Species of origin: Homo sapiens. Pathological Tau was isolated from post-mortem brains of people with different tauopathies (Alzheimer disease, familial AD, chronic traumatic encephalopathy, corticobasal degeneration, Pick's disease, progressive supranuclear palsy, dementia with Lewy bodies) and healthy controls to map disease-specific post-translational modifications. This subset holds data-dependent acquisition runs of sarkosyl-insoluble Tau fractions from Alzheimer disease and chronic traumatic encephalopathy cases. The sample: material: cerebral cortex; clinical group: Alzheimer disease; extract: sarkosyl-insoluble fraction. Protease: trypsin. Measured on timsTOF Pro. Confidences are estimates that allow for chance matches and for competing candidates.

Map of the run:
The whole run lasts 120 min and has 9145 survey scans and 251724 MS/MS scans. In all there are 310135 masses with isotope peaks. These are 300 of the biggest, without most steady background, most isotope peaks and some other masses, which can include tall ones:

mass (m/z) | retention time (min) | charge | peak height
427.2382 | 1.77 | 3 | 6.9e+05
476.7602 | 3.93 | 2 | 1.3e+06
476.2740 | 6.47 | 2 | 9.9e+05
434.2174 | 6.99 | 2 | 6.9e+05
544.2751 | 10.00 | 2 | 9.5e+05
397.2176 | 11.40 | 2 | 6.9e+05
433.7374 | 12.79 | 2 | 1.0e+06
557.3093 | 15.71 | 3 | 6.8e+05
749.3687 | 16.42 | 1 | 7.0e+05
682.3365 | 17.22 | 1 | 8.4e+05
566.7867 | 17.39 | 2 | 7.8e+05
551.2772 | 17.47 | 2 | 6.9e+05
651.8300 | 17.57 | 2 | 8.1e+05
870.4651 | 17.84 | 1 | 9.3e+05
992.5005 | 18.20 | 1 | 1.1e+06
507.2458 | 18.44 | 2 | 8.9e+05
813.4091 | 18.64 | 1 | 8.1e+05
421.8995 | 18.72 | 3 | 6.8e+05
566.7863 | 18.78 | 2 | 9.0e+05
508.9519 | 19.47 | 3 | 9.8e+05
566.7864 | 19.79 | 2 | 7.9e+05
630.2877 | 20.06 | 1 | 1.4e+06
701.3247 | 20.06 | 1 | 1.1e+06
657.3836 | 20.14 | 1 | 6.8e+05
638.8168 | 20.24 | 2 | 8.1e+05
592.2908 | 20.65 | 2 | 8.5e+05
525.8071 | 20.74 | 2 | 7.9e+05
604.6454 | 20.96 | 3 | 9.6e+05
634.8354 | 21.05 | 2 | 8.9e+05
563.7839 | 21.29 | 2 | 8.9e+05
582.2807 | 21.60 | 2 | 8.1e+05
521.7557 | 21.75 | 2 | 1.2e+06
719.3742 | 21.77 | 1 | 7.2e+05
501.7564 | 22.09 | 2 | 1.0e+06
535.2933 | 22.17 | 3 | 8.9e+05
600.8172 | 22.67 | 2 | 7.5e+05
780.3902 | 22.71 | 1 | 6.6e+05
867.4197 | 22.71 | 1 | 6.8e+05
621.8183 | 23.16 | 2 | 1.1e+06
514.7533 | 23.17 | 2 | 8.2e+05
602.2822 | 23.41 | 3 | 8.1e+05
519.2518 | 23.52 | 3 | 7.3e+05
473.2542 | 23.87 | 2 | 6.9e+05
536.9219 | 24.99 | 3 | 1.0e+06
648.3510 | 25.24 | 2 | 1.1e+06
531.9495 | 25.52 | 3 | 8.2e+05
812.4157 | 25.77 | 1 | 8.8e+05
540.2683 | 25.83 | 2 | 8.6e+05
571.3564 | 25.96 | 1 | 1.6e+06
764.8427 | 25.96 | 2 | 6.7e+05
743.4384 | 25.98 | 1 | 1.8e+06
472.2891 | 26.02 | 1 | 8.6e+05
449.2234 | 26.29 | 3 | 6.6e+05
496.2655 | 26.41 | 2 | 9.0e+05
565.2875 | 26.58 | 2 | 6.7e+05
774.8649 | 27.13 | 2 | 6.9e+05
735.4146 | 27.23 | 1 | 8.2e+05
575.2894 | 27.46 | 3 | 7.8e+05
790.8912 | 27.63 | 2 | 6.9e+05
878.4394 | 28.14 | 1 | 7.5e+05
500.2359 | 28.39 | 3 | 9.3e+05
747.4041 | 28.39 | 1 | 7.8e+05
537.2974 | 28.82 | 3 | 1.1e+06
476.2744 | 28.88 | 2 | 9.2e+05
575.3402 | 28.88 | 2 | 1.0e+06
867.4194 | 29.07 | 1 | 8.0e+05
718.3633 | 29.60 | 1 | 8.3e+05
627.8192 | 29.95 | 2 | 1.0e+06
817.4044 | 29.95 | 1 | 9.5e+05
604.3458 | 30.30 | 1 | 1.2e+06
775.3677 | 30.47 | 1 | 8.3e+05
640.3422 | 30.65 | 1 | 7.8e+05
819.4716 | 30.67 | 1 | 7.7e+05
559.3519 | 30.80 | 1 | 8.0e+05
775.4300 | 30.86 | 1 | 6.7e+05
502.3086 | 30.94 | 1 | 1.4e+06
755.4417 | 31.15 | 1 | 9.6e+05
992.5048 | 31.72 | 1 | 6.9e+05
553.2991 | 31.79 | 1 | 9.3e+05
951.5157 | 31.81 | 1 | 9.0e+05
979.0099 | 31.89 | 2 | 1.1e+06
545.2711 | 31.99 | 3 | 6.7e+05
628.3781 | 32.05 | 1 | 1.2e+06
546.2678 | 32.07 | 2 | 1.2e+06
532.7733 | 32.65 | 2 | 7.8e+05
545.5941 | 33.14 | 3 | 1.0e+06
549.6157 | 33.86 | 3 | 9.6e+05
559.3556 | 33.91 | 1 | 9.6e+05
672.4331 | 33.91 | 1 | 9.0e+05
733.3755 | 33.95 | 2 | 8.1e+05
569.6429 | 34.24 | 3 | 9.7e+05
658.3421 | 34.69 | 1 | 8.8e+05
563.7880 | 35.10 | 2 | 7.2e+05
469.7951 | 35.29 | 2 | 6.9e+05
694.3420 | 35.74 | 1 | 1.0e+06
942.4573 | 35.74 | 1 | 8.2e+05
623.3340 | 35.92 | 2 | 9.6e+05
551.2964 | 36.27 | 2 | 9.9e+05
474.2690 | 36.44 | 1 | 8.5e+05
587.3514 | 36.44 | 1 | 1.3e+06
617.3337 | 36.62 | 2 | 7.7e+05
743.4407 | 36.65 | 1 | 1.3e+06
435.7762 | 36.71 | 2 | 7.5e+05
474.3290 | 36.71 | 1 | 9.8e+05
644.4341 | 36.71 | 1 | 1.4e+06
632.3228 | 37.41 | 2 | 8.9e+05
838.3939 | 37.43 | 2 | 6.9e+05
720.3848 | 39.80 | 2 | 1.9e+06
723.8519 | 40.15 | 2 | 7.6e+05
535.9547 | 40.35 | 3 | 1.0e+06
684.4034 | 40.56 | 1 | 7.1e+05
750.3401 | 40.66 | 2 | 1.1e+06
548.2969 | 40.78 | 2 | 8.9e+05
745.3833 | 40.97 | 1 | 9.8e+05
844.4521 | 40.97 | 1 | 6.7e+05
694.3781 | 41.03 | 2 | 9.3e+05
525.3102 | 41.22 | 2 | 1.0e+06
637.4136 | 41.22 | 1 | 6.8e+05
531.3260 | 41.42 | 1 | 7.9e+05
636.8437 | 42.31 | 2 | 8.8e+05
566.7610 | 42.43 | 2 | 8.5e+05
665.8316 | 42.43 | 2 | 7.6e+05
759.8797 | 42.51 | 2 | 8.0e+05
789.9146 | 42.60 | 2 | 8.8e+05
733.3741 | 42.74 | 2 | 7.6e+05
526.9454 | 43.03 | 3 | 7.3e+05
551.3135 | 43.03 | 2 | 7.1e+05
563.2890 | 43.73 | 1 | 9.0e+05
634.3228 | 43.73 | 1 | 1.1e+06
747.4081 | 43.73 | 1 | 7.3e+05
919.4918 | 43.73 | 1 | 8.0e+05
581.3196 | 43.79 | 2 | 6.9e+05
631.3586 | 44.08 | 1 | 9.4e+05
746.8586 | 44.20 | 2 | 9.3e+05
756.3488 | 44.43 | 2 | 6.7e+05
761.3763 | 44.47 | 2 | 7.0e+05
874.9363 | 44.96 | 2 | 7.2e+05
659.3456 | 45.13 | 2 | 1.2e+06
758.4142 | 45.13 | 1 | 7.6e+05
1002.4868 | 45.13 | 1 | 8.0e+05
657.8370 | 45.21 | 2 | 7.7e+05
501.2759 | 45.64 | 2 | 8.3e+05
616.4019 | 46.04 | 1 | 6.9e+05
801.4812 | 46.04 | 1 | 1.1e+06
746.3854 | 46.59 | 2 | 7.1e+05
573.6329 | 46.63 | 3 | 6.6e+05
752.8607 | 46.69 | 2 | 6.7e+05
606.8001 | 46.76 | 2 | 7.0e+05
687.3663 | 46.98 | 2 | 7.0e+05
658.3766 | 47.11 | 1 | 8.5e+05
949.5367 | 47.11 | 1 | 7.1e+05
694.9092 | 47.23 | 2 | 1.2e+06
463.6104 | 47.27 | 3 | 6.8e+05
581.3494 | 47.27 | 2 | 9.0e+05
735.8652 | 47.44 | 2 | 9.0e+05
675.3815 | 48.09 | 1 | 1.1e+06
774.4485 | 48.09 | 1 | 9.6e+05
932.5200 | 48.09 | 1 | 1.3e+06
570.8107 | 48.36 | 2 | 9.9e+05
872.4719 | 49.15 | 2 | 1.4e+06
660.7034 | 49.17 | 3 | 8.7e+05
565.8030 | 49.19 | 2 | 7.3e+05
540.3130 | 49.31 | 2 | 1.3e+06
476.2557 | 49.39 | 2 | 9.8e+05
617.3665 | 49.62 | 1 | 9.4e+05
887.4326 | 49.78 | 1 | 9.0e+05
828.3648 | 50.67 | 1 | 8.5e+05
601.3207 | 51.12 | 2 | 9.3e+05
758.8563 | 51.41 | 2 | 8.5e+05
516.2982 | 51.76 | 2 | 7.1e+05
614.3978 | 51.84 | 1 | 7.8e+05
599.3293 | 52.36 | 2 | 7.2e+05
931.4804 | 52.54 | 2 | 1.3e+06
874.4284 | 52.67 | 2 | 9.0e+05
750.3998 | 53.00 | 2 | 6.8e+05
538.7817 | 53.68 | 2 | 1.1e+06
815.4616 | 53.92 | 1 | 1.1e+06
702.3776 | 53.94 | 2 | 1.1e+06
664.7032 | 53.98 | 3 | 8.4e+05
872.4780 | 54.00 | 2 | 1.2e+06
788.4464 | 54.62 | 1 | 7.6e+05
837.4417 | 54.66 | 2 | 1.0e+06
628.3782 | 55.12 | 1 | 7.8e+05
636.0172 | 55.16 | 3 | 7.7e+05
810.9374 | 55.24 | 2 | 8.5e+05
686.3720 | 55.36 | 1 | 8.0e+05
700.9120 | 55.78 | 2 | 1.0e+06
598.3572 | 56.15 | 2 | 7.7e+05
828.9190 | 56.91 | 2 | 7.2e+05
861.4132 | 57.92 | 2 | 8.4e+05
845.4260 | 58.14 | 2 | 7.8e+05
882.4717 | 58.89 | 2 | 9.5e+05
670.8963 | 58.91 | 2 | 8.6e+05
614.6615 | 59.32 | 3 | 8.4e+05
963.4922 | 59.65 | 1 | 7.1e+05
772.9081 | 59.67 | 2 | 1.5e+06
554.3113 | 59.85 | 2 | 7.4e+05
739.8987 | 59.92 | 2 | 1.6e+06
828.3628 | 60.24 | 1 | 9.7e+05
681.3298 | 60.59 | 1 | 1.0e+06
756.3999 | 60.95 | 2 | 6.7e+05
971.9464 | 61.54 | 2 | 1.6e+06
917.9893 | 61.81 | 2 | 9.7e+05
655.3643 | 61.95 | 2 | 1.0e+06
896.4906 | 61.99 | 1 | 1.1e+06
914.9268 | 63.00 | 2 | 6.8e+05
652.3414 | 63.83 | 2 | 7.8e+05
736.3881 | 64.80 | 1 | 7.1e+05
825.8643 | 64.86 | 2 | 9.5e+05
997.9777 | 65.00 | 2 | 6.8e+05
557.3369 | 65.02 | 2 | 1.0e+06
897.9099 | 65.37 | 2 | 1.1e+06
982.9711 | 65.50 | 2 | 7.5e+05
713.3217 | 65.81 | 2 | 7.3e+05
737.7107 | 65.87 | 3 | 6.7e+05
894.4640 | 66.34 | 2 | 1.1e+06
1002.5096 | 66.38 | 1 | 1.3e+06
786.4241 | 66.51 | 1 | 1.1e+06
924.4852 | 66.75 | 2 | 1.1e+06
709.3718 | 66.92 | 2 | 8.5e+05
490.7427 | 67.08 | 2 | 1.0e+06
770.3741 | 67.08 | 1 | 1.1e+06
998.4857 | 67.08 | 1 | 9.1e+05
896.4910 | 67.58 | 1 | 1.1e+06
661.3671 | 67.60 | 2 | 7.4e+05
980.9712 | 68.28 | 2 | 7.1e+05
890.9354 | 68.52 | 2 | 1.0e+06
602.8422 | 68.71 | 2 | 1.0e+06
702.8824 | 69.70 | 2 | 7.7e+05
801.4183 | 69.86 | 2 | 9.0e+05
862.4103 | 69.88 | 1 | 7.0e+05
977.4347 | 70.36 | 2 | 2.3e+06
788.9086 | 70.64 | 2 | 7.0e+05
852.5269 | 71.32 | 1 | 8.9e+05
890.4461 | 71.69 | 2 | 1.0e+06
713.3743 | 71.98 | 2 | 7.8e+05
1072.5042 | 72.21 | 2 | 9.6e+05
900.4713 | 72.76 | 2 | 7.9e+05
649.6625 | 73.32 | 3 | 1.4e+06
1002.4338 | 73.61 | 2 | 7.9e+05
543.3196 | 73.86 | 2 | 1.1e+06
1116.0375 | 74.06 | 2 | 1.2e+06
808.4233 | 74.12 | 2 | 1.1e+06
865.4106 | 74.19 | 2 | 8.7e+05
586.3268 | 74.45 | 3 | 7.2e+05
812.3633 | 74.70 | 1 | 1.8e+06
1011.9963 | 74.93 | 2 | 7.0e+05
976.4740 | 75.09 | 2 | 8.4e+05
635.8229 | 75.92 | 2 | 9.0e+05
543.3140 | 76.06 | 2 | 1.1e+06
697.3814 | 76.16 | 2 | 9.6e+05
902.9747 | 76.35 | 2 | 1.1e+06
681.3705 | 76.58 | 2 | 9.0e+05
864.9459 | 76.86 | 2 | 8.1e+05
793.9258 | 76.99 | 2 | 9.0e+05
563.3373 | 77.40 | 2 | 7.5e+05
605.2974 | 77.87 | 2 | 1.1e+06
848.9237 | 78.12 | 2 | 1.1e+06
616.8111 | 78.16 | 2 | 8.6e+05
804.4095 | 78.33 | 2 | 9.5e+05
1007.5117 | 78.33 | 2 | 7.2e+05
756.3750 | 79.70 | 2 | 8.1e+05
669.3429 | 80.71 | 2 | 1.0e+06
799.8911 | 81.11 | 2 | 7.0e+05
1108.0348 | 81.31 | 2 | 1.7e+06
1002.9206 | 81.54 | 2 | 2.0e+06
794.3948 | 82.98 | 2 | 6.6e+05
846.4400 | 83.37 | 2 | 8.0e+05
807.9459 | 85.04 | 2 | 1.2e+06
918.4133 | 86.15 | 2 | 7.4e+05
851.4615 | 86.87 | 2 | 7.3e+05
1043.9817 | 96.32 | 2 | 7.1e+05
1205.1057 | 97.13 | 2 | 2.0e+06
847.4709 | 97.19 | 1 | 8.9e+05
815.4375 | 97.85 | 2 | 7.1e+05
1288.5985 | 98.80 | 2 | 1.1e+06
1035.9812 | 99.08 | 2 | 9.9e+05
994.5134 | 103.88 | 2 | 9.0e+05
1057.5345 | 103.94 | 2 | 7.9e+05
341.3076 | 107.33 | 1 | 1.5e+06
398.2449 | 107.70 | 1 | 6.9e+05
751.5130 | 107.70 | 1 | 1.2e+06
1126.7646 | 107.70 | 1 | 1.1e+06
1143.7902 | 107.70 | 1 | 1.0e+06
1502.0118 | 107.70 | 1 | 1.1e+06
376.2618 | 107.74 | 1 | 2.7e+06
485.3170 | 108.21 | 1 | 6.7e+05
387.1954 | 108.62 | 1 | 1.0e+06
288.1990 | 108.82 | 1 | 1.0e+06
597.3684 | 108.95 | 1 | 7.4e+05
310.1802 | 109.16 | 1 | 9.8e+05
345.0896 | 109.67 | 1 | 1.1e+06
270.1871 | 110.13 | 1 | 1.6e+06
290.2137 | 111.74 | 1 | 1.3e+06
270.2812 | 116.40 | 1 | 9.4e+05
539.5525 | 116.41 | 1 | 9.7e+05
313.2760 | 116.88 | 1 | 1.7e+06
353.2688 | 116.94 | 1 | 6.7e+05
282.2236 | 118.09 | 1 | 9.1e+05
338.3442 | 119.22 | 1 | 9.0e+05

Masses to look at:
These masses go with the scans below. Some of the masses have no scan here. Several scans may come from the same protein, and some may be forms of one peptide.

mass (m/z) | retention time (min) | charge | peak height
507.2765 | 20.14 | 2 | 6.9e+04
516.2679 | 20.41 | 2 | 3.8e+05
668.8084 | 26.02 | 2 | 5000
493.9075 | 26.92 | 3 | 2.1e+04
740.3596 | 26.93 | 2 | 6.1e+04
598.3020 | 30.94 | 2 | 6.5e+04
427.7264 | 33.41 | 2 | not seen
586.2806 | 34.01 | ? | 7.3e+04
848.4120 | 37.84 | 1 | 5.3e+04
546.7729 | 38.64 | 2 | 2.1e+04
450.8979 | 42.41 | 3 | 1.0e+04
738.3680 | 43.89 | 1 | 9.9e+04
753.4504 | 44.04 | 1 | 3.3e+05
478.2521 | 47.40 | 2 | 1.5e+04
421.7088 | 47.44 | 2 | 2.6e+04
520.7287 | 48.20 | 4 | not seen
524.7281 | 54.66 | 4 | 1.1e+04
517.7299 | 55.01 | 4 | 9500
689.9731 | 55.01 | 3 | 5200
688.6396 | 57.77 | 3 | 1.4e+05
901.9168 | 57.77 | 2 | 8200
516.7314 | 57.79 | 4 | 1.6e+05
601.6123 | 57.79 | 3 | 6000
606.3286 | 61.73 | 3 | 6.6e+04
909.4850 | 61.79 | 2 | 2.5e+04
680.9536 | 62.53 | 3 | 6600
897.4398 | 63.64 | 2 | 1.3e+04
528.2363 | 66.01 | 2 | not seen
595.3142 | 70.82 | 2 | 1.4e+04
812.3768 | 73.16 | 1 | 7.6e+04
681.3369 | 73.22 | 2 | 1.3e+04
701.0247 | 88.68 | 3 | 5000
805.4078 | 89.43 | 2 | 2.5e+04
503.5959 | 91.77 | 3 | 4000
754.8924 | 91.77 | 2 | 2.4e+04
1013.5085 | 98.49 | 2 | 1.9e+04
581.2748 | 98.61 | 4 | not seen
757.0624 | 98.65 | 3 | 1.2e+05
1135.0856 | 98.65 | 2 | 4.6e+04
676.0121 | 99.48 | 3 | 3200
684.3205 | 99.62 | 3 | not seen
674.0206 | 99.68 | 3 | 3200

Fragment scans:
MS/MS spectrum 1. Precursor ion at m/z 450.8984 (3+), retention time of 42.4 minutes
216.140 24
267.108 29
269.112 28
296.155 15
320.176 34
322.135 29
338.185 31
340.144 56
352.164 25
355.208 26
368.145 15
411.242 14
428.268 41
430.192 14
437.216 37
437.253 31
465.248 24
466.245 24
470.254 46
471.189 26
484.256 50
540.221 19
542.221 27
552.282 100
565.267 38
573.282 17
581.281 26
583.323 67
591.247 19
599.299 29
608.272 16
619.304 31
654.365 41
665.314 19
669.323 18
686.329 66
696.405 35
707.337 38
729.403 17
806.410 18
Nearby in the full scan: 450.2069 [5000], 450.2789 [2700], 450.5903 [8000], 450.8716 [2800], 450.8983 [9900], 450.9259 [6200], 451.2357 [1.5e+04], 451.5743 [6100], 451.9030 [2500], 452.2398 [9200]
Peak assignments:
y3	470.254
y4	599.299
y5	686.329
b3	338.185
b4	437.253
b5	552.282
y4-H2O	581.281
b3-H2O	320.176
int HVD	352.164
int LHVD	465.248
int SEWH	540.221
Suggested sequence: SLHVDISEWHK
P(correct): 99%

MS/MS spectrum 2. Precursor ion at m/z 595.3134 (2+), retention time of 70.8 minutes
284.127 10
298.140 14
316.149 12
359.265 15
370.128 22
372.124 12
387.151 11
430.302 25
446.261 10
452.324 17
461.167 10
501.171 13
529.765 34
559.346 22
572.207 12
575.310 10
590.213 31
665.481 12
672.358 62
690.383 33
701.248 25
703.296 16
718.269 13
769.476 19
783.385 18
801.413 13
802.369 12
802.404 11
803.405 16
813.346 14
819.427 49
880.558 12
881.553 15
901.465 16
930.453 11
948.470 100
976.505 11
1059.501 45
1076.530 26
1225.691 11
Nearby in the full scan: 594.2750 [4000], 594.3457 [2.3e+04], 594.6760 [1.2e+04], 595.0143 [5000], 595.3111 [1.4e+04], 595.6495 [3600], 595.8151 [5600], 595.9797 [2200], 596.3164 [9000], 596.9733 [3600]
Peak assignments:
y3	359.265
y4	430.302
y5	559.346
y6	690.383
y7	819.427
y8	948.470
y9	1076.530
y7-H2O	801.413
y7-NH3	802.404
y8-H2O	930.453
y9-NH3	1059.501
y9-H2O^2+	529.765
b7-H2O	813.346
int QEE	387.151
int EMEA	461.167
Suggested sequence: IQEEMEALVK
P(correct): 99%

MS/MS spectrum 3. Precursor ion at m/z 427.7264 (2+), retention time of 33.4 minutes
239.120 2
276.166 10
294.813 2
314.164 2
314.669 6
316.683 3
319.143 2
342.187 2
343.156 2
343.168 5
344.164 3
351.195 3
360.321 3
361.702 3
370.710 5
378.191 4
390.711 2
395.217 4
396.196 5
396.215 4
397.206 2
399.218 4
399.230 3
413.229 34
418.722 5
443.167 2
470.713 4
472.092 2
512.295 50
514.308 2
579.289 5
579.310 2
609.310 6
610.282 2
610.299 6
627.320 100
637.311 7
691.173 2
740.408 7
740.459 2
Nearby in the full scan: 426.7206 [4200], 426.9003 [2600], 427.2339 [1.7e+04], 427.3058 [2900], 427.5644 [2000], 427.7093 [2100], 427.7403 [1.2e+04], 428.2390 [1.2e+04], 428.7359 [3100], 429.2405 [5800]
Peak assignments:
y2	276.166
y3	413.229
y4	512.295
y5	627.320
y5^2+	314.164
y6	740.408
y6^2+	370.710
y7^2+	399.218
b4	343.156
b6	579.289
y3-H2O	395.217
y3-NH3	396.196
y5-H2O	609.310
y5-NH3	610.299
y6-H2O^2+	361.702
y7-NH3^2+	390.711
p-H2O^2+	418.722
Suggested sequence: GGIDVHTR
P(correct): 99%

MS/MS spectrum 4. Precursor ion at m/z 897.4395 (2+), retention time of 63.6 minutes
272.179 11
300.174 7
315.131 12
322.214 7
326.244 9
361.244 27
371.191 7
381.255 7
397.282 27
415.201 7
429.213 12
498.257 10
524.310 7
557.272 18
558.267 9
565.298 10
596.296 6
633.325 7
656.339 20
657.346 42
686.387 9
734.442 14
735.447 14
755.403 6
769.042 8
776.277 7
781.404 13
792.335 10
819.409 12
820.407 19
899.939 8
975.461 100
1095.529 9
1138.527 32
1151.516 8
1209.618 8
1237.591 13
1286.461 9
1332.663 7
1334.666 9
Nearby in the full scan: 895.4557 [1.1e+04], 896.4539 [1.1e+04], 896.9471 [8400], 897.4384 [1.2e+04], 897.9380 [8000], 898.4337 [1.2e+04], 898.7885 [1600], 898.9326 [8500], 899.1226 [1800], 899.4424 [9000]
Peak assignments:
y9	975.461
y10	1138.527
y11	1237.591
b2	300.174
b3	429.213
b4	557.272
b5	656.339
b6	819.409
a2	272.179
int LEQ	371.191
Suggested sequence: WLEQVYPSSVEEEAK
P(correct): 90%

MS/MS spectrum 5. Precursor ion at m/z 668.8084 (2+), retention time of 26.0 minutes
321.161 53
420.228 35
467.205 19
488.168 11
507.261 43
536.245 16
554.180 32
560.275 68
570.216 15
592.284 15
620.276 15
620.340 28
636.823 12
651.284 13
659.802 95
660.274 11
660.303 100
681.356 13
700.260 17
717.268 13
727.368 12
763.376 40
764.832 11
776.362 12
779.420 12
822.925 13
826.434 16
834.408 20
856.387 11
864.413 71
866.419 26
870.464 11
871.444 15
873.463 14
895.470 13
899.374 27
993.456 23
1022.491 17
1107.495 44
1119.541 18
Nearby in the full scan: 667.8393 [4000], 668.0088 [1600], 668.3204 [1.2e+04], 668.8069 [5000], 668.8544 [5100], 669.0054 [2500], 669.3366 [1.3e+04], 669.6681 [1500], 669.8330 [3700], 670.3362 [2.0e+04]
Peak assignments:
y2	321.161
y3	420.228
y4	507.261
y5	620.340
y7	864.413
y8	993.456
y9	1107.495
b6	717.268
b5-H2O	570.216
b8-H2O	899.374
p-H2O^2+	659.802
p-NH3^2+	660.303
Suggested sequence: QTNEDELSVC(pam)K
P(correct): 99%

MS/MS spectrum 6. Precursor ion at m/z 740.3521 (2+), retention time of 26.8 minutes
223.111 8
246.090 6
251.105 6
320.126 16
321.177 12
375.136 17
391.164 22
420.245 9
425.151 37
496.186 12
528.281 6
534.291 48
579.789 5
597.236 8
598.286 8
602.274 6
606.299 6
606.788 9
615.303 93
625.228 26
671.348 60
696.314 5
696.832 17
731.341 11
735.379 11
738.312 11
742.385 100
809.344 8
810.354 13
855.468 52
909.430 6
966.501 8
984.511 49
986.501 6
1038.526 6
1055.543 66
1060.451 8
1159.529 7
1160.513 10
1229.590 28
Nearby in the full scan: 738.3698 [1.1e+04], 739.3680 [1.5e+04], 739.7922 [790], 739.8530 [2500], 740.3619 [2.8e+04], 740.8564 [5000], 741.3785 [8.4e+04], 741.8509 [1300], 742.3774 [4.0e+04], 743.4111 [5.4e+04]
Peak assignments:
y3	321.177
y4	420.245
y5	534.291
y6	671.348
y7	742.385
y8	855.468
y9	984.511
y10	1055.543
y10^2+	528.281
y11	1229.590
y11^2+	615.303
y12^2+	696.832
b2	251.105
b3	425.151
b4	496.186
b5	625.228
b6	738.312
b7	809.344
b9	1060.451
b10	1159.529
y9-H2O	966.501
y10-NH3	1038.526
y11-H2O^2+	606.299
y11-NH3^2+	606.788
a5	597.236
p-H2O^2+	731.341
int C(pam)A	246.090
int C(pam)AE	375.136
Suggested sequence: SYC(pam)AEIAHNVSSK
P(correct): 99%

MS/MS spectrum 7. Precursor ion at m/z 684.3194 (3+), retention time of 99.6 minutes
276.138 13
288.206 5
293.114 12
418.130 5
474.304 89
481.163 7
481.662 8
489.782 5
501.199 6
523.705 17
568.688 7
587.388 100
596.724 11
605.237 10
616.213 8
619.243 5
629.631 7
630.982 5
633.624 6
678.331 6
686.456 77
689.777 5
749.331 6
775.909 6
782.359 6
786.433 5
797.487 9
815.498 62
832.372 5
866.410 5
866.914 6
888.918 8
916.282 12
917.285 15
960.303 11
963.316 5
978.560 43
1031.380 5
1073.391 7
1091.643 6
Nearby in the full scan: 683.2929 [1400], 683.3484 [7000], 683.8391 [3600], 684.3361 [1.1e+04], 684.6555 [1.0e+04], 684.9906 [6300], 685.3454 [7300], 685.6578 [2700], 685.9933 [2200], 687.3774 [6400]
Peak assignments:
y2	288.206
y4	474.304
y5	587.388
y6	686.456
y7	815.498
y8	978.560
y8^2+	489.782
y9	1091.643
b2	276.138
b7	960.303
b8	1073.391
y7-H2O	797.487
int YE	293.114
Suggested sequence: FQLTDC(pam)QIYEVLSVIR with an iron(III) ion in place of three protons (+52.911 Da) (unlocalised)
P(correct): 90%

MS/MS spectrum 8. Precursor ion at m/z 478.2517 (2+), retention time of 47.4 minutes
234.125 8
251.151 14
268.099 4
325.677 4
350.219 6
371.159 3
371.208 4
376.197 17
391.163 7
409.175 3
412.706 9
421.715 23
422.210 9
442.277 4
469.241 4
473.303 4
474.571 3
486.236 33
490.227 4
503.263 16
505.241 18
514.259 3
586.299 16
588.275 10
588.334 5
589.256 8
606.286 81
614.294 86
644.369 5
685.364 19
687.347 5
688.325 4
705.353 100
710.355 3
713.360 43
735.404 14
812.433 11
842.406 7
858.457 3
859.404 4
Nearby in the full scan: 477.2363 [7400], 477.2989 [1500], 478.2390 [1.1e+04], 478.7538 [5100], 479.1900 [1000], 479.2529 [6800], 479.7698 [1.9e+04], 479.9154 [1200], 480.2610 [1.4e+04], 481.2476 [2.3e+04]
Peak assignments:
y4	376.197
y5	505.241
y6	606.286
y7	705.353
y8	842.406
y8^2+	421.715
b2	251.151
b3	350.219
y6-H2O	588.275
y6-NH3	589.256
y7-H2O	687.347
y7-NH3	688.325
y8-H2O^2+	412.706
p-H2O^2+	469.241
Suggested sequence: LHVTEGSGR
P(correct): 99%

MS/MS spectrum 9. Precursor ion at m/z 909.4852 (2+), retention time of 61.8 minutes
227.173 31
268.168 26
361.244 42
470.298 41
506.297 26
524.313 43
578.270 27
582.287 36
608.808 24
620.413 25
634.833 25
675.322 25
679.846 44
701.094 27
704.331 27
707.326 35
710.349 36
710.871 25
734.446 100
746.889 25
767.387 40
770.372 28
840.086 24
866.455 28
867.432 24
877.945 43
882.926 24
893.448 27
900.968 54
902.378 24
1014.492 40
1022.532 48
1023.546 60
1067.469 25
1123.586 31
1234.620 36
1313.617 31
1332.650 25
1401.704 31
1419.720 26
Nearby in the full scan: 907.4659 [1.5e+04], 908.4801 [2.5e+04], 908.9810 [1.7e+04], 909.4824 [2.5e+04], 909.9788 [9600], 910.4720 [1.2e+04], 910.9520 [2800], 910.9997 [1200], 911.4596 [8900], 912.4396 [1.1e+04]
Peak assignments:
y3	361.244
y4	524.313
y6	734.446
y8	1022.532
y9	1123.586
y10	1234.620
y12	1419.720
y12^2+	710.349
b5	470.298
y4-H2O	506.297
y10-H2O^2+	608.808
y12-H2O	1401.704
b3-H2O	268.168
b9-NH3	893.448
b10-NH3	1067.469
p-NH3^2+	900.968
Suggested sequence: AITIANQ(-nh3)TNC(pam)PLYITK
P(correct): 45%
Other candidates: AITIAN(-nh3)QTNC(pam)PLYITK (prob. 30%)

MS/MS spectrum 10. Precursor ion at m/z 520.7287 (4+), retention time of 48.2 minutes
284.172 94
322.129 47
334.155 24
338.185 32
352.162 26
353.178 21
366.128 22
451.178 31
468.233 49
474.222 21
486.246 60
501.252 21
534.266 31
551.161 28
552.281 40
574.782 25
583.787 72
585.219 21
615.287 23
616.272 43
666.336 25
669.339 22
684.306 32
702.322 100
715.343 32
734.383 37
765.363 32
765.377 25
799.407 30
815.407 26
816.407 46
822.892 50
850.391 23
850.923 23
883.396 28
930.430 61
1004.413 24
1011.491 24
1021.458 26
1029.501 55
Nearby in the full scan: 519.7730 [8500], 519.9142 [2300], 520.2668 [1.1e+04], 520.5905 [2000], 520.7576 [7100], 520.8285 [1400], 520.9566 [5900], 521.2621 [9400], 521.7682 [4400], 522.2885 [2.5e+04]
Peak assignments:
y2	284.172
y3	486.246
y4	615.287
y5	702.322
y6	815.407
y7	930.430
y8	1029.501
y9^2+	583.787
y12^2+	765.377
y13^2+	822.892
b4	551.161
y3-H2O	468.233
y5-H2O	684.306
y8-H2O	1011.491
y9-H2O^2+	574.782
int SLH	338.185
int HVD	352.162
int DYS	366.128
Suggested sequence: SC(pam)C(pam)DYSLHVDISEW(ox)HK
P(correct): 75%

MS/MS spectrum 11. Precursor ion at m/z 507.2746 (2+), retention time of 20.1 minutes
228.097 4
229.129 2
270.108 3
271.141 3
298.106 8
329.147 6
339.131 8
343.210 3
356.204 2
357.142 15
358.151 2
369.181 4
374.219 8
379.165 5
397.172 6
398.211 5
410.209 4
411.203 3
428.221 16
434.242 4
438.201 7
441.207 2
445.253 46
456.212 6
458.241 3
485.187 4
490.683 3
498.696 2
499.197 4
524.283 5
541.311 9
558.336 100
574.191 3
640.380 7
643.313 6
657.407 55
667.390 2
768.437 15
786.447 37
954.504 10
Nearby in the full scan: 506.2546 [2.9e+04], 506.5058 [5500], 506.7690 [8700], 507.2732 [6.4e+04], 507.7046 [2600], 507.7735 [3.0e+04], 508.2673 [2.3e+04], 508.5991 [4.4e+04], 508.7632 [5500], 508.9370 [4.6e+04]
Peak assignments:
y3	374.219
y4	445.253
y5	558.336
y6	657.407
y7	786.447
b3	228.097
b4	357.142
b5	456.212
y2-NH3	229.129
y3-H2O	356.204
y4-NH3	428.221
y5-NH3	541.311
y6-NH3	640.380
y7-H2O	768.437
b4-H2O	339.131
b5-H2O	438.201
a4	329.147
int AQA	271.141
Suggested sequence: S(-h2o)SAEVIAQAR
P(correct): 40%
Other candidates: SS(-h2o)AEVIAQAR (prob. 40%)

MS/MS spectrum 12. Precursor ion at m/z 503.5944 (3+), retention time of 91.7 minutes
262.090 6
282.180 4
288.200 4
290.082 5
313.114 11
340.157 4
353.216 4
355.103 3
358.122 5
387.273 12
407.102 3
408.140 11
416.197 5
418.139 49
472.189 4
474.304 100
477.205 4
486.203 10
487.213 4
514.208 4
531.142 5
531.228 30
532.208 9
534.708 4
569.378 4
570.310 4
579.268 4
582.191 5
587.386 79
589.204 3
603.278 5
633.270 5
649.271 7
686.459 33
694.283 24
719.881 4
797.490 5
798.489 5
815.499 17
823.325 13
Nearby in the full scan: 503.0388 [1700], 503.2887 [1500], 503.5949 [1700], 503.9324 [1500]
Relative to scan 7, the neutral mass is about 542.17 Da lighter. The peaks in common include scan 7's y2, y4, y5, y6 and y7. Shifted by that mass: scan 7's b7 to 418.139 (b3 here), b8 to 531.228 (b4 here).
Peak assignments:
y2	288.200
y3	387.273
y4	474.304
y5	587.386
y6	686.459
y7	815.499
b2	290.082
b3	418.139
b4	531.228
b5	694.283
b6	823.325
y5-H2O	569.378
y7-H2O	797.490
a2	262.090
int C(pam)QI	416.197
Suggested sequence: DC(pam)QIYEVLSVIR
P(correct): 99%

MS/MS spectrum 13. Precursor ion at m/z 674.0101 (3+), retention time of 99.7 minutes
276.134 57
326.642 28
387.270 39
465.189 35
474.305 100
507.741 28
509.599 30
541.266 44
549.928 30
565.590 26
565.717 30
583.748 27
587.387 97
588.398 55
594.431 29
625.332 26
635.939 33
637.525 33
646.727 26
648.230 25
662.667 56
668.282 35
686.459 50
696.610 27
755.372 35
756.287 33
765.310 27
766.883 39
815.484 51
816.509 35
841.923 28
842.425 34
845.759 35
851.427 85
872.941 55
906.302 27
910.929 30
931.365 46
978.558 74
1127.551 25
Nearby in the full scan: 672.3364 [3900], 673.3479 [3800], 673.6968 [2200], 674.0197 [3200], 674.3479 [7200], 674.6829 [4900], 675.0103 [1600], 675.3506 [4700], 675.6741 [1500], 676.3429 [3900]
Peak assignments:
y3	387.270
y4	474.305
y5	587.387
y6	686.459
y7	815.484
y8	978.558
y14^2+	872.941
b2	276.134
Suggested sequence: FQLTDC(pam)QIYEVLSVIR, carrying a sodium ion in place of a proton (+21.982 Da) at an undetermined site
P(correct): 40%

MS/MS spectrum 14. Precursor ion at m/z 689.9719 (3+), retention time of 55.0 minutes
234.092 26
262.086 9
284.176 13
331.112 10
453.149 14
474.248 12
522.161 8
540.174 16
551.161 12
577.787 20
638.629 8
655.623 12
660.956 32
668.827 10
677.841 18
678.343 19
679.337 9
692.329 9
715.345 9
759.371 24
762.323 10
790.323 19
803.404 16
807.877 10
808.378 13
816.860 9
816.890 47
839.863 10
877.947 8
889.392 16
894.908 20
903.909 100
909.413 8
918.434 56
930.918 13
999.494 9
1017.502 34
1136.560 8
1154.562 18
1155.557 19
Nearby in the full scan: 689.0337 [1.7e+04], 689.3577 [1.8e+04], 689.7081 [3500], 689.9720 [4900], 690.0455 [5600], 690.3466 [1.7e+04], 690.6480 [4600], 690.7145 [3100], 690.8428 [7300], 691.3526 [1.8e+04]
Peak assignments:
y2	284.176
y3	474.248
y6	803.404
y7	918.434
y8	1017.502
y9	1154.562
y9^2+	577.787
y11^2+	677.841
y12^2+	759.371
y13^2+	816.890
y14^2+	903.909
y15^3+	660.956
b2	262.086
b4	551.161
y8-H2O	999.494
y9-H2O	1136.560
y11-H2O^2+	668.827
y13-H2O^2+	807.877
y13-NH3^2+	808.378
y14-H2O^2+	894.908
a2	234.092
int C(pam)DYS	540.174
y11^2+ iso1	678.343
y9 iso1	1155.557
Suggested sequence: SC(pam)C(pam)DYSLHVDISEW(kyn)HK
P(correct): 90%

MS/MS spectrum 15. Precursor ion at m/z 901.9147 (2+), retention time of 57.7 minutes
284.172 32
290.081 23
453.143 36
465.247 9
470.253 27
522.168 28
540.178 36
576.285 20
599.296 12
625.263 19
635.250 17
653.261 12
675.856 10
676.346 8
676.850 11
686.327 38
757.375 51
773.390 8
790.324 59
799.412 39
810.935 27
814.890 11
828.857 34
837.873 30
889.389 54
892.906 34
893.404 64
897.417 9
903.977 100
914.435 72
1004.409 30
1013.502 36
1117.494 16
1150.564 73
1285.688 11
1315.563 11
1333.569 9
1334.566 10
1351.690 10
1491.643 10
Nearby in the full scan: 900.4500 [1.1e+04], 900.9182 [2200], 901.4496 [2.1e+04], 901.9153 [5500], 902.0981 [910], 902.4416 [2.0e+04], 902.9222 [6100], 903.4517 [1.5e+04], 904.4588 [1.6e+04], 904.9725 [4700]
Relative to scan 1, this peptide measures about 452.14 Da heavier. Recurring here: that scan's y3, y4 and y5. Shifted by that mass: that scan's b3 to 790.324 (b6 here), b4 to 889.389 (b7 here), b5 to 1004.409 (b8 here).
Peak assignments:
y2	284.172
y3	470.253
y4	599.296
y5	686.327
y6	799.412
y7	914.435
y8	1013.502
y9	1150.564
y11^2+	675.856
y12^2+	757.375
y13^2+	814.890
b2	290.081
b3	453.143
b4	540.178
b5	653.261
b6	790.324
b7	889.389
b8	1004.409
b9	1117.494
b11	1333.569
b13^2+	828.857
y7-NH3	897.417
b4-H2O	522.168
b5-H2O	635.250
b11-H2O	1315.563
a5	625.263
p-H2O^2+	892.906
p-NH3^2+	893.404
int LHVD	465.247
b11 iso1	1334.566
Suggested sequence: C(pam)DYSLHVDISEWHK
P(correct): 99%

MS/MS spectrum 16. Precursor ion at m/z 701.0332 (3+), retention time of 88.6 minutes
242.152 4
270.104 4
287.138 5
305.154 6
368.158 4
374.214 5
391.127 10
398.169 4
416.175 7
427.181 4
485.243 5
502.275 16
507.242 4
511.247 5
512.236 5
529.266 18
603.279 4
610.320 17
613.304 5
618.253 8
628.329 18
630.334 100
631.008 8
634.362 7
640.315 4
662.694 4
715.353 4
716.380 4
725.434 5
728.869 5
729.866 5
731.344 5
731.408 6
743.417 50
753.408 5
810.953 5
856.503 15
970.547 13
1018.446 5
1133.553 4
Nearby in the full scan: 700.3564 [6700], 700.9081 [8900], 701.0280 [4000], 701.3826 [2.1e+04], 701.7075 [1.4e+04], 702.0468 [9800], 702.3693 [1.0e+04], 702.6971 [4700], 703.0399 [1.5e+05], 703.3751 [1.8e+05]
Peak assignments:
y3	374.214
y4	502.275
y5	630.334
y6	743.417
y7	856.503
y8	970.547
b4	416.175
b5	529.266
b6	628.329
b9	1018.446
y4-NH3	485.243
y5-NH3	613.304
y12-NH3^2+	728.869
b3-H2O	270.104
b4-H2O	398.169
b5-H2O	511.247
b5-NH3	512.236
b6-H2O	610.320
int QL	242.152
int C(pam)TD	391.127
Suggested sequence: DATQLVC(pam)TDLNLLQQQAR
P(correct): 99%

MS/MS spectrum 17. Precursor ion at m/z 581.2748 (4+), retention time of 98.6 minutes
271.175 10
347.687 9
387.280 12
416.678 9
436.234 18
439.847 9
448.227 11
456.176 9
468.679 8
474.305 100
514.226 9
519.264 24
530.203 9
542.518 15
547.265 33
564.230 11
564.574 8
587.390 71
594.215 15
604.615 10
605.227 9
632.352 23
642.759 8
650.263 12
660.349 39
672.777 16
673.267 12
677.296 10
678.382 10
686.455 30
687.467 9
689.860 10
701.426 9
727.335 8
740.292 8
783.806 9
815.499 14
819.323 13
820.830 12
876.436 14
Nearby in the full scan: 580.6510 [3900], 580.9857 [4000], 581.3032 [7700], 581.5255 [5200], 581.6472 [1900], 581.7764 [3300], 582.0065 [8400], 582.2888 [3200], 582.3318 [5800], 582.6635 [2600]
Peak assignments:
y4	474.305
y5	587.390
y6	686.455
y7	815.499
b4	547.265
b5	660.349
y2-NH3	271.175
a5	632.352
Suggested sequence: DRFQLTDC(pam)QIYEVLSVIR + an iron(III) ion in place of three protons (+52.911 Da) (site open)
P(correct): 40%

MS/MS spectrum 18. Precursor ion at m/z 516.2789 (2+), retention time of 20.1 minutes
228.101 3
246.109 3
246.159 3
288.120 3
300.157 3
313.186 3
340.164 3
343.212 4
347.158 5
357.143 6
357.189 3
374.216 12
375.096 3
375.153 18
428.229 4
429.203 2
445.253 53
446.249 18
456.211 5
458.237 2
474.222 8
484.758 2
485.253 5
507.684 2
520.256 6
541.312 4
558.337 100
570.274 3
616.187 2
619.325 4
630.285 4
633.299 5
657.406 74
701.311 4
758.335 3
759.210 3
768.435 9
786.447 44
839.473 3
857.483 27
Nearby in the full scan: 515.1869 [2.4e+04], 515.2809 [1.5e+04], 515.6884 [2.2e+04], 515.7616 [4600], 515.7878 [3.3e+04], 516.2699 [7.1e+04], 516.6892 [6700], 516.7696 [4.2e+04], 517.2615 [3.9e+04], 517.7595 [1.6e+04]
Peak assignments:
y2	246.159
y3	374.216
y4	445.253
y5	558.337
y6	657.406
y7	786.447
y8	857.483
b3	246.109
b4	375.153
b5	474.222
y3-NH3	357.189
y4-NH3	428.229
y5-NH3	541.312
y7-H2O	768.435
y8-H2O	839.473
b3-H2O	228.101
b4-H2O	357.143
b5-H2O	456.211
a4	347.158
int SAE	288.120
int AEV	300.157
int IAQ	313.186
Suggested sequence: SSAEVIAQAR
P(correct): 99%

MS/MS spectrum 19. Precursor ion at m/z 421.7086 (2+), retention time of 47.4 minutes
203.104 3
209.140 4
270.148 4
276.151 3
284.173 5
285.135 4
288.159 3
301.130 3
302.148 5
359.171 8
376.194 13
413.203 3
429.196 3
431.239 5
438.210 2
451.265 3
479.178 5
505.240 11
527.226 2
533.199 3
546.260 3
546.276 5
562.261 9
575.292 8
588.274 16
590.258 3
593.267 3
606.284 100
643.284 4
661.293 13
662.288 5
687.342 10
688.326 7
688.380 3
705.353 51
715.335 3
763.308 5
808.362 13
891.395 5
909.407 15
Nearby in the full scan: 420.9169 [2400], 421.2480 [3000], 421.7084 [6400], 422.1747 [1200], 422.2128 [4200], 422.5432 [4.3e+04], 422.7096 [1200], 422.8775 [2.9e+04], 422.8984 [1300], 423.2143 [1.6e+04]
Compared with scan 8, this peptide measures about 113.09 Da lighter. Recurring here: that scan's y4, y5, y6 and y7.
Peak assignments:
y4	376.194
y5	505.240
y6	606.284
y7	705.353
y3-NH3	302.148
y4-NH3	359.171
y6-H2O	588.274
y7-H2O	687.342
y7-NH3	688.326
b6-H2O	593.267
a2	209.140
p-NH3^2+	413.203
Suggested sequence: HVTEGSGR
P(correct): 99%

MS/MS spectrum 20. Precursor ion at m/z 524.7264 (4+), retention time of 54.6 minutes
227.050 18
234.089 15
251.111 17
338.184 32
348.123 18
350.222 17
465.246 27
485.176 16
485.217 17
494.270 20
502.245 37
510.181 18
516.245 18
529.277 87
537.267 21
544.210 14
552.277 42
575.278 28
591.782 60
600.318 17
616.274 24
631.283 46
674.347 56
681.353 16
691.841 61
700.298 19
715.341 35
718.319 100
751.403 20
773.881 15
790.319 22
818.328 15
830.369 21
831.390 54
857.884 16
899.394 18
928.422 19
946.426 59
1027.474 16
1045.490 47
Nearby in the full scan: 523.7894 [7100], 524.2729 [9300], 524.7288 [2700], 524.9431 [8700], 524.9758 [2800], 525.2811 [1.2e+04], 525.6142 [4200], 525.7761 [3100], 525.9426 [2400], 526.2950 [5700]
Against scan 14, this peptide measures about 27.98 Da heavier. Shifted by that mass, divided by the ion's charge: that scan's y6 to 831.390, y7 to 946.426, y8 to 1045.490, y9^2+ to 591.782, y11^2+ to 691.841.
Peak assignments:
y3	502.245
y4	631.283
y5	718.319
y6	831.390
y7	946.426
y8	1045.490
y9^2+	591.782
y11^2+	691.841
y3-NH3	485.217
y5-H2O	700.298
y7-H2O	928.422
y8-H2O	1027.474
a2	234.089
int SLH	338.184
int LHVD	465.246
int EW(diox)H	485.176
Suggested sequence: SC(pam)C(pam)DYSLHVDISEW(diox)HK
P(correct): 85%

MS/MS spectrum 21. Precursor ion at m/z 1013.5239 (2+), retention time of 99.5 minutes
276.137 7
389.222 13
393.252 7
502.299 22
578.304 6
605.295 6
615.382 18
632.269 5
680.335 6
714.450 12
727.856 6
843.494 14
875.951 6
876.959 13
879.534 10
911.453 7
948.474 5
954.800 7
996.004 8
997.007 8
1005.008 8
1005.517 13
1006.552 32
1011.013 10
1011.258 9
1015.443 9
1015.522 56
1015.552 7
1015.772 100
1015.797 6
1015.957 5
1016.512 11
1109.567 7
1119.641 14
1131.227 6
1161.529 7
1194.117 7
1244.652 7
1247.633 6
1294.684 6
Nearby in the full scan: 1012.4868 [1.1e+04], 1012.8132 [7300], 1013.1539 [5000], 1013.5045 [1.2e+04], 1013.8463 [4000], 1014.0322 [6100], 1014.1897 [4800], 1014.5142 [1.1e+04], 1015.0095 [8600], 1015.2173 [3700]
Peak assignments:
y4	502.299
y5	615.382
y6	714.450
y7	843.494
y8	1006.552
y9	1119.641
y14^2+	875.951
b2	276.137
b3	389.222
b5	605.295
p-NH3^2+	1005.008
p-NH3^2+ iso1	1005.517
Suggested sequence: FQLTDC(pam)QIYEVLS(fo)VIR
P(correct): 85%

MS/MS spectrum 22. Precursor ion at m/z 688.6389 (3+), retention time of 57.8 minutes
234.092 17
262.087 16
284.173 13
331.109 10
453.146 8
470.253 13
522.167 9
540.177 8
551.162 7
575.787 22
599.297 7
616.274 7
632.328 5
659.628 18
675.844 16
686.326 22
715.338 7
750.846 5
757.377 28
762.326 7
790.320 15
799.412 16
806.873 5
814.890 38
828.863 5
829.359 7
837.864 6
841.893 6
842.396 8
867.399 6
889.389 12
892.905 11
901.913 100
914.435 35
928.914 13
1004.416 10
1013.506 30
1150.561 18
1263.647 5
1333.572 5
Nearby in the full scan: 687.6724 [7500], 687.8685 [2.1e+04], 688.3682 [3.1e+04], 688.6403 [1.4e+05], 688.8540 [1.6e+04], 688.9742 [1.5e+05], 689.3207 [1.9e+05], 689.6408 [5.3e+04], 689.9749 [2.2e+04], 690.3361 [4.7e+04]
Compared with scan 14, this peptide measures about 4.00 Da lighter. Recurring here: that scan's b2, b4 and y2. Shifted by that mass: that scan's y3 to 470.253, y6 to 799.412, y7 to 914.435, y8 to 1013.506, y9 to 1150.561.
Peak assignments:
y2	284.173
y3	470.253
y4	599.297
y5	686.326
y6	799.412
y7	914.435
y8	1013.506
y9	1150.561
y9^2+	575.787
y10	1263.647
y10^2+	632.328
y11^2+	675.844
y12^2+	757.377
y13^2+	814.890
y14^2+	901.913
y15^3+	659.628
b2	262.087
b4	551.162
y14-H2O^2+	892.905
a2	234.092
int C(pam)DY	453.146
int C(pam)DYS	540.177
Suggested sequence: SC(pam)C(pam)DYSLHVDISEWHK
P(correct): 99%

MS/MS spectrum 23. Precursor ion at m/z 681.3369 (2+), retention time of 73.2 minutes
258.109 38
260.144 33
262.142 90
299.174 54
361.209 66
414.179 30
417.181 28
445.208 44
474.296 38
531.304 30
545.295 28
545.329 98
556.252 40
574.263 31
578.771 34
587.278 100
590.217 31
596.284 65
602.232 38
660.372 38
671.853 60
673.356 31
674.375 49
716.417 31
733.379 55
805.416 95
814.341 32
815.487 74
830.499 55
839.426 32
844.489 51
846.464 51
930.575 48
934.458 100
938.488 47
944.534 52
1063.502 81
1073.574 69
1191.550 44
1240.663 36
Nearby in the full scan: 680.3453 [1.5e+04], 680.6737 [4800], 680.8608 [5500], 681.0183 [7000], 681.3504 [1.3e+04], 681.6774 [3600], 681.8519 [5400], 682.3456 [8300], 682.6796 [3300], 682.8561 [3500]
Peak assignments:
y2	262.142
y3	361.209
y4	474.296
y5	545.329
y6	674.375
y7	805.416
y8	934.458
y9	1063.502
y10	1191.550
y10^2+	596.284
b3	299.174
y10-H2O^2+	587.278
int QE	258.109
Suggested sequence: GIQEEMEALVKD
P(correct): 99%

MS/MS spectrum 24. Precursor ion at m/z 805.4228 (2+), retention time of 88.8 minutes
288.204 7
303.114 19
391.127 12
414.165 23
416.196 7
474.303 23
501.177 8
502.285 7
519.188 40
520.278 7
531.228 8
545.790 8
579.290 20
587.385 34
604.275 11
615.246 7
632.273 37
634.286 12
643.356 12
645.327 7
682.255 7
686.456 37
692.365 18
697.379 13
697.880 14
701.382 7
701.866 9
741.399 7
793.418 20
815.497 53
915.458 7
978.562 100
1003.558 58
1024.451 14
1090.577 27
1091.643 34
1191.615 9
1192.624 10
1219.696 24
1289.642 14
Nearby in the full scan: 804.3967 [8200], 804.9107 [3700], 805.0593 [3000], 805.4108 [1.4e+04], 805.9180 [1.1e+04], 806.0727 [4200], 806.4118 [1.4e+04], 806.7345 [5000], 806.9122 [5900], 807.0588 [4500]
Against scan 12, the neutral mass is about 101.07 Da heavier. Recurring here: scan 12's y2, y4, y5, y6 and y7.
Peak assignments:
y2	288.204
y4	474.303
y5	587.385
y6	686.456
y7	815.497
y8	978.562
y9	1091.643
y10	1219.696
y11^2+	697.379
b3	391.127
b4	519.188
b5	632.273
b4-H2O	501.177
b5-NH3	615.246
a5	604.275
int C(pam)Q	303.114
int C(pam)QI	416.196
y11^2+ iso1	697.880
Suggested sequence: TDC(pam)QIYEVLSVIR
P(correct): 99%

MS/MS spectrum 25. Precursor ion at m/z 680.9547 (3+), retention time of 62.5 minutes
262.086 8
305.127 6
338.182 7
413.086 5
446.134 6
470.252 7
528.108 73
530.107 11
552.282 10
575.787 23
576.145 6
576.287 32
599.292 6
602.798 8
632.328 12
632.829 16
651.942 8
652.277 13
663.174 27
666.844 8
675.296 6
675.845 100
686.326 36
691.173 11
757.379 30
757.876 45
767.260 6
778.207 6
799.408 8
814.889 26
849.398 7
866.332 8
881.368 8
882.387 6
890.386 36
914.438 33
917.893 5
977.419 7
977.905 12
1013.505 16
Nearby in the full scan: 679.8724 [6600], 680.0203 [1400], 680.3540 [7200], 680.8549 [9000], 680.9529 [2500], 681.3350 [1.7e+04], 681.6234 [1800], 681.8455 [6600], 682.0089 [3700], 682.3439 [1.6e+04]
Against scan 22, the neutral mass is about 23.05 Da lighter. Recurring here: that scan's y6, y7, y8, y9^2+, y10^2+, y11^2+, y12^2+ and y13^2+. Shifted by that mass, divided by the ion's charge: that scan's b4 to 528.108, y14^2+ to 890.386, y15^3+ to 651.942.
Peak assignments:
y3	470.252
y4	599.292
y5	686.326
y6	799.408
y7	914.438
y8	1013.505
y9^2+	575.787
y10^2+	632.328
y11^2+	675.845
y12^2+	757.379
y13^2+	814.889
y14^2+	890.386
y15^2+	977.419
y15^3+	651.942
b2	262.086
b4	528.108
b5	691.173
b6	778.207
y11-H2O^2+	666.844
a5	663.174
int SLH	338.182
y9^2+ iso1	576.287
y10^2+ iso1	632.829
y15^3+ iso1	652.277
y12^2+ iso1	757.876
Suggested sequence: SC(pam)C(triox)DYSLHVDISEWHK
P(correct): 90%

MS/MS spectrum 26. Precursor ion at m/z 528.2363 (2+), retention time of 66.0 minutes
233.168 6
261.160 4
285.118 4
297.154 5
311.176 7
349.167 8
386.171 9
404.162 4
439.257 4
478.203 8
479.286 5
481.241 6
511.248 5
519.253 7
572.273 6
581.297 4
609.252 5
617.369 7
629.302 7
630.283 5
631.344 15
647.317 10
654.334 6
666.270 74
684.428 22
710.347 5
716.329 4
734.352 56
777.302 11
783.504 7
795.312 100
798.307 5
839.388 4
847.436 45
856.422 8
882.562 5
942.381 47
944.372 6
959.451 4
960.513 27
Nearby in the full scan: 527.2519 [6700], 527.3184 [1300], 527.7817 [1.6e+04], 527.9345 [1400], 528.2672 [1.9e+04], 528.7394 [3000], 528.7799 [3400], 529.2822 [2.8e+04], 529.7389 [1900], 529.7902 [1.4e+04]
Peak assignments:
y2	349.167
y3	478.203
y4	609.252
y5	666.270
y6	795.312
y7	942.381
b2	261.160
y6-H2O	777.302
a2	233.168
Suggested sequence: IFEGMEC(pam)R
P(correct): 99%

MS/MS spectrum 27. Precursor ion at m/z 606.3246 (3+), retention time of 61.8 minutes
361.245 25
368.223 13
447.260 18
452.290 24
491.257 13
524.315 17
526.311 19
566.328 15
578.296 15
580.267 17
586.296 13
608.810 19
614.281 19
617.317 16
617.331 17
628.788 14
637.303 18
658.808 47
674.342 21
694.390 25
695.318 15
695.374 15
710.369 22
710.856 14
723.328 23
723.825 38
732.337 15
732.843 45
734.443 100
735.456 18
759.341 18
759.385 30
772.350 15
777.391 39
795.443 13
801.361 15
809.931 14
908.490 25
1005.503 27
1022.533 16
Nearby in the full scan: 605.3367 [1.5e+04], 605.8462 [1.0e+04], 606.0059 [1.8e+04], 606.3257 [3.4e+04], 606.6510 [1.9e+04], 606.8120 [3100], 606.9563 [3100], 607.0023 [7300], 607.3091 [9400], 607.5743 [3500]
Peak assignments:
y3	361.245
y4	524.315
y6	734.443
y7	908.490
y8	1022.533
b5	452.290
b6	566.328
b7	694.390
b8	795.443
y8-NH3	1005.503
y10-H2O^2+	617.317
y11-H2O^2+	674.342
Suggested sequence: AIT(-h2o)IANQTNC(pam)PLYITK
P(correct): 65%
Other candidates: AITIANQT(-h2o)NC(pam)PLYITK (prob. 20%)

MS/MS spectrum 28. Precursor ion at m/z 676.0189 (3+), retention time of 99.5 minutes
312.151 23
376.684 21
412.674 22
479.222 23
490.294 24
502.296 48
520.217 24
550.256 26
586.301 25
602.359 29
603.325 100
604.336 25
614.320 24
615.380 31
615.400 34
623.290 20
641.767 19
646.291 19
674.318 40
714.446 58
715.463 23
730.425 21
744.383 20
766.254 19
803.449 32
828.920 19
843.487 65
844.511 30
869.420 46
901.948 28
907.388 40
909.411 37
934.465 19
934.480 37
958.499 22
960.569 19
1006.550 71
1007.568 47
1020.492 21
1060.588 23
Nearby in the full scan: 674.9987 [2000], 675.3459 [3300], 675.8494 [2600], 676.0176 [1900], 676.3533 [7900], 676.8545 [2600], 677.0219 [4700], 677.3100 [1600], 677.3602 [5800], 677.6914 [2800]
Peak assignments:
y4	502.296
y5	615.380
y6	714.446
y7	843.487
y8	1006.550
b7	907.388
Suggested sequence: FQLTDC(pam)QIYEVLS(fo)VIR
P(correct): 35%

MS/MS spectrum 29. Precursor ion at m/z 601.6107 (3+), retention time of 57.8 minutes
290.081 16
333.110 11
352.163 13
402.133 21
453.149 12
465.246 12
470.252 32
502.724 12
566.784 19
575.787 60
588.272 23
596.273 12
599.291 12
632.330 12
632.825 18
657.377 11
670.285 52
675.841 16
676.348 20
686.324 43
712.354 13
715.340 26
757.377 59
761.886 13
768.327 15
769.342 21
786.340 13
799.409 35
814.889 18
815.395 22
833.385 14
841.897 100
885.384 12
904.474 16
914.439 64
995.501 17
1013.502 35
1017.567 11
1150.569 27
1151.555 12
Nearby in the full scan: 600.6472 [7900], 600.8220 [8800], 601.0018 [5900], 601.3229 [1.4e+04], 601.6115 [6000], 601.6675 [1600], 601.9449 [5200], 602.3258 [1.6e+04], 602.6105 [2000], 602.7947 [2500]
The same neutral mass as scan 15, in a different charge state and at about the same time. Recurring here: scan 15's y5, y6, y7, y8, y9, y11^2+, y12^2+ and y13^2+.
Peak assignments:
y3	470.252
y4	599.291
y5	686.324
y6	799.409
y7	914.439
y8	1013.502
y9	1150.569
y9^2+	575.787
y10^2+	632.330
y11^2+	675.841
y12^2+	757.377
y13^2+	814.889
b2	290.081
b3	453.149
y8-H2O	995.501
y9-H2O^2+	566.784
int HVD	352.163
int LHVD	465.246
y11^2+ iso1	676.348
y13^2+ iso1	815.395
Suggested sequence: C(pam)DYSLHVDISEWHK
P(correct): 99%

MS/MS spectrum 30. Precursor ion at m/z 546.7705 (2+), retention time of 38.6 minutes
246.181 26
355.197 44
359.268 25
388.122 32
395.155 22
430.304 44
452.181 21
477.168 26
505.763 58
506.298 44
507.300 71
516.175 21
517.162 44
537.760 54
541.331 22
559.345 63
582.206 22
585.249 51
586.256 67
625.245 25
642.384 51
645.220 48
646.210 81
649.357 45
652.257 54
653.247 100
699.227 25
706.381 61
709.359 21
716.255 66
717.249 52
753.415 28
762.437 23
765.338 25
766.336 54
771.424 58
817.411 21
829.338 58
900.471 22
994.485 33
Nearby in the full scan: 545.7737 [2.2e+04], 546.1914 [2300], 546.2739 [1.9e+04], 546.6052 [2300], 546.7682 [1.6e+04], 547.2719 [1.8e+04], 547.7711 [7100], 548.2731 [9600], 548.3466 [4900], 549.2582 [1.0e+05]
Relative to scan 2, this peptide measures about 97.09 Da lighter. Recurring here: scan 2's y3, y4 and y5.
Peak assignments:
y2	246.181
y3	359.268
y4	430.304
y5	559.345
y6	706.381
y5-H2O	541.331
y6-CH4SO	642.384
y7-CH4SO	771.424
y7-H2O	817.411
y8-CH4SO	900.471
b4-H2O	516.175
b4-NH3	517.162
b5-H2O	645.220
b5-NH3	646.210
b6-H2O	716.255
b6-NH3	717.249
b7-H2O	829.338
p-H2O^2+	537.760
int EM(ox)EA	477.168
Suggested sequence: QEEM(ox)EALVK
P(correct): 99%

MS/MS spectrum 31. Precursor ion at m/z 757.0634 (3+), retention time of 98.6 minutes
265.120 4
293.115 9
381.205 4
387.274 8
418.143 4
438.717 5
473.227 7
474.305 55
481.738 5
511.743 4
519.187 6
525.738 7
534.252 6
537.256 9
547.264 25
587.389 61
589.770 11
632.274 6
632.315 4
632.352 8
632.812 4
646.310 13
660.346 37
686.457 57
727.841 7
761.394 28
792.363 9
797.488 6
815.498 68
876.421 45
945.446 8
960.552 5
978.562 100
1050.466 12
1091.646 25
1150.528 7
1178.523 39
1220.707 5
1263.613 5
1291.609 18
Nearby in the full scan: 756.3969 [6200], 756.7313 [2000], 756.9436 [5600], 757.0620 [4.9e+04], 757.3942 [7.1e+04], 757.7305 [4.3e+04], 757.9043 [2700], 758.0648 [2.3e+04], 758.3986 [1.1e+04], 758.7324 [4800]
Relative to scan 24, the neutral mass is about 659.34 Da heavier. The peaks in common include that scan's y4, y5, y6, y7, y8 and y9. Moved by the same mass: that scan's b3 to 1050.466 (b8 here), b4 to 1178.523 (b9 here), b5 to 1291.609 (b10 here).
Peak assignments:
y3	387.274
y4	474.305
y5	587.389
y6	686.457
y7	815.498
y8	978.562
y9	1091.646
b4	547.264
b5	660.346
b6	761.394
b6^2+	381.205
b7	876.421
b7^2+	438.717
b8	1050.466
b8^2+	525.738
b9	1178.523
b9^2+	589.770
b10	1291.609
b10^2+	646.310
b11^2+	727.841
b12^2+	792.363
y7-H2O	797.488
y8-H2O	960.552
a5	632.352
a9	1150.528
a10	1263.613
int YE-CO	265.120
int YE	293.115
int DC(pam)Q	418.143
int TDC(pam)Q	519.187
Suggested sequence: DRFQLTDC(pam)QIYEVLSVIR
P(correct): 99%

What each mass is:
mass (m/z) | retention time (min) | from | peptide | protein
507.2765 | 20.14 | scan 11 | S(-h2o)SAEVIAQAR (site uncertain) | DPYSL2
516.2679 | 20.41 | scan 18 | SSAEVIAQAR | DPYSL2
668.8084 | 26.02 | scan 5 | QTNEDELSVC(pam)K | ARHGEF6
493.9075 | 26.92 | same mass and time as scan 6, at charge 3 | SYC(pam)AEIAHNVSSK | RPL32
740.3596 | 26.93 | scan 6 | SYC(pam)AEIAHNVSSK | RPL32
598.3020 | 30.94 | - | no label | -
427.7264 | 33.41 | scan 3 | GGIDVHTR | DPYSL2
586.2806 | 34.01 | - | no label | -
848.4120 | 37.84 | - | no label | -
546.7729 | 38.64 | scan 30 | QEEM(ox)EALVK | DPYSL2
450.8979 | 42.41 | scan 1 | SLHVDISEWHK | DPYSL2
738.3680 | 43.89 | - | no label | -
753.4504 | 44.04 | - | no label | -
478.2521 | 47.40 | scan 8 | LHVTEGSGR | DPYSL2
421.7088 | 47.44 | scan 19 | HVTEGSGR | DPYSL2
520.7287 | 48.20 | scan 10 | SC(pam)C(pam)DYSLHVDISEW(ox)HK (uncertain) | DPYSL2, if the peptide is right
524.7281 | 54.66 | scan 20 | SC(pam)C(pam)DYSLHVDISEW(diox)HK | DPYSL2
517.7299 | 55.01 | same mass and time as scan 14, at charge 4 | SC(pam)C(pam)DYSLHVDISEW(kyn)HK | DPYSL2
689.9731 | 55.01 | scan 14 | SC(pam)C(pam)DYSLHVDISEW(kyn)HK | DPYSL2
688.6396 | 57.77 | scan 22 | SC(pam)C(pam)DYSLHVDISEWHK | DPYSL2
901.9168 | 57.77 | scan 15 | C(pam)DYSLHVDISEWHK | DPYSL2
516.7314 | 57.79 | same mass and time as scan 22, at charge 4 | SC(pam)C(pam)DYSLHVDISEWHK | DPYSL2
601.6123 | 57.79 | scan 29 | C(pam)DYSLHVDISEWHK | DPYSL2
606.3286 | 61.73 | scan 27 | AIT(-h2o)IANQTNC(pam)PLYITK (site uncertain) | DPYSL2
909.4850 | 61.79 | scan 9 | AITIANQ(-nh3)TNC(pam)PLYITK (only a guess) | DPYSL2, if the peptide is right
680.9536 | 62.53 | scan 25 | SC(pam)C(triox)DYSLHVDISEWHK | DPYSL2
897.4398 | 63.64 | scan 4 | WLEQVYPSSVEEEAK | EPG5
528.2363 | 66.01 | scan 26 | IFEGMEC(pam)R | DPYSL2
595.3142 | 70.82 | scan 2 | IQEEMEALVK | DPYSL2
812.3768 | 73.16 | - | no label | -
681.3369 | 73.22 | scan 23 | GIQEEMEALVKD | DPYSL2
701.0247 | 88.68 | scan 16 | DATQLVC(pam)TDLNLLQQQAR | EPG5
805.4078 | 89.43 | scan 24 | TDC(pam)QIYEVLSVIR | DPYSL2
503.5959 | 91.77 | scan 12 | DC(pam)QIYEVLSVIR | DPYSL2
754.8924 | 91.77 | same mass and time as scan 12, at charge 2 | DC(pam)QIYEVLSVIR | DPYSL2
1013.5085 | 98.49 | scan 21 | FQLTDC(pam)QIYEVLS(fo)VIR | DPYSL2
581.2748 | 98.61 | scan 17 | DRFQLTDC(pam)QIYEVLSVIR, carrying an iron(III) ion in place of three protons (+52.911 Da) at an undetermined site (only a guess) | DPYSL2, if the peptide is right
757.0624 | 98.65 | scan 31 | DRFQLTDC(pam)QIYEVLSVIR | DPYSL2
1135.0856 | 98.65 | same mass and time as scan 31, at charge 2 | DRFQLTDC(pam)QIYEVLSVIR | DPYSL2
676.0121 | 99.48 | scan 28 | FQLTDC(pam)QIYEVLS(fo)VIR (only a guess) | DPYSL2, if the peptide is right
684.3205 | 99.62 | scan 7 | FQLTDC(pam)QIYEVLSVIR plus an iron(III) ion in place of three protons (+52.911 Da), site not determined | DPYSL2
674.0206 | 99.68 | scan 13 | FQLTDC(pam)QIYEVLSVIR plus a sodium ion in place of a proton (+21.982 Da), site not determined (only a guess) | DPYSL2, if the peptide is right

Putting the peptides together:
- Scans 1, 2, 3, 7, 8, 11, 12, 14, 15, 18, 19, 20, 21, 22, 23, 24, 25, 26, 27, 29, 30 and 31: 16 peptides of Dihydropyrimidinase-related protein 2 (DPYSL2, Q16555). These scans cover residues 68-75, 131-158, 172-189, 239-254, 259-268, 433-440 and 459-467 of its 572 residues. Scans 9, 10, 13, 17 and 28 may belong here too.
- Scans 4 and 16: 2 peptides of Ectopic P granules protein 5 homolog (EPG5, Q9HCE0). These scans cover residues 1532-1549 and 2402-2416 of its 2579 residues.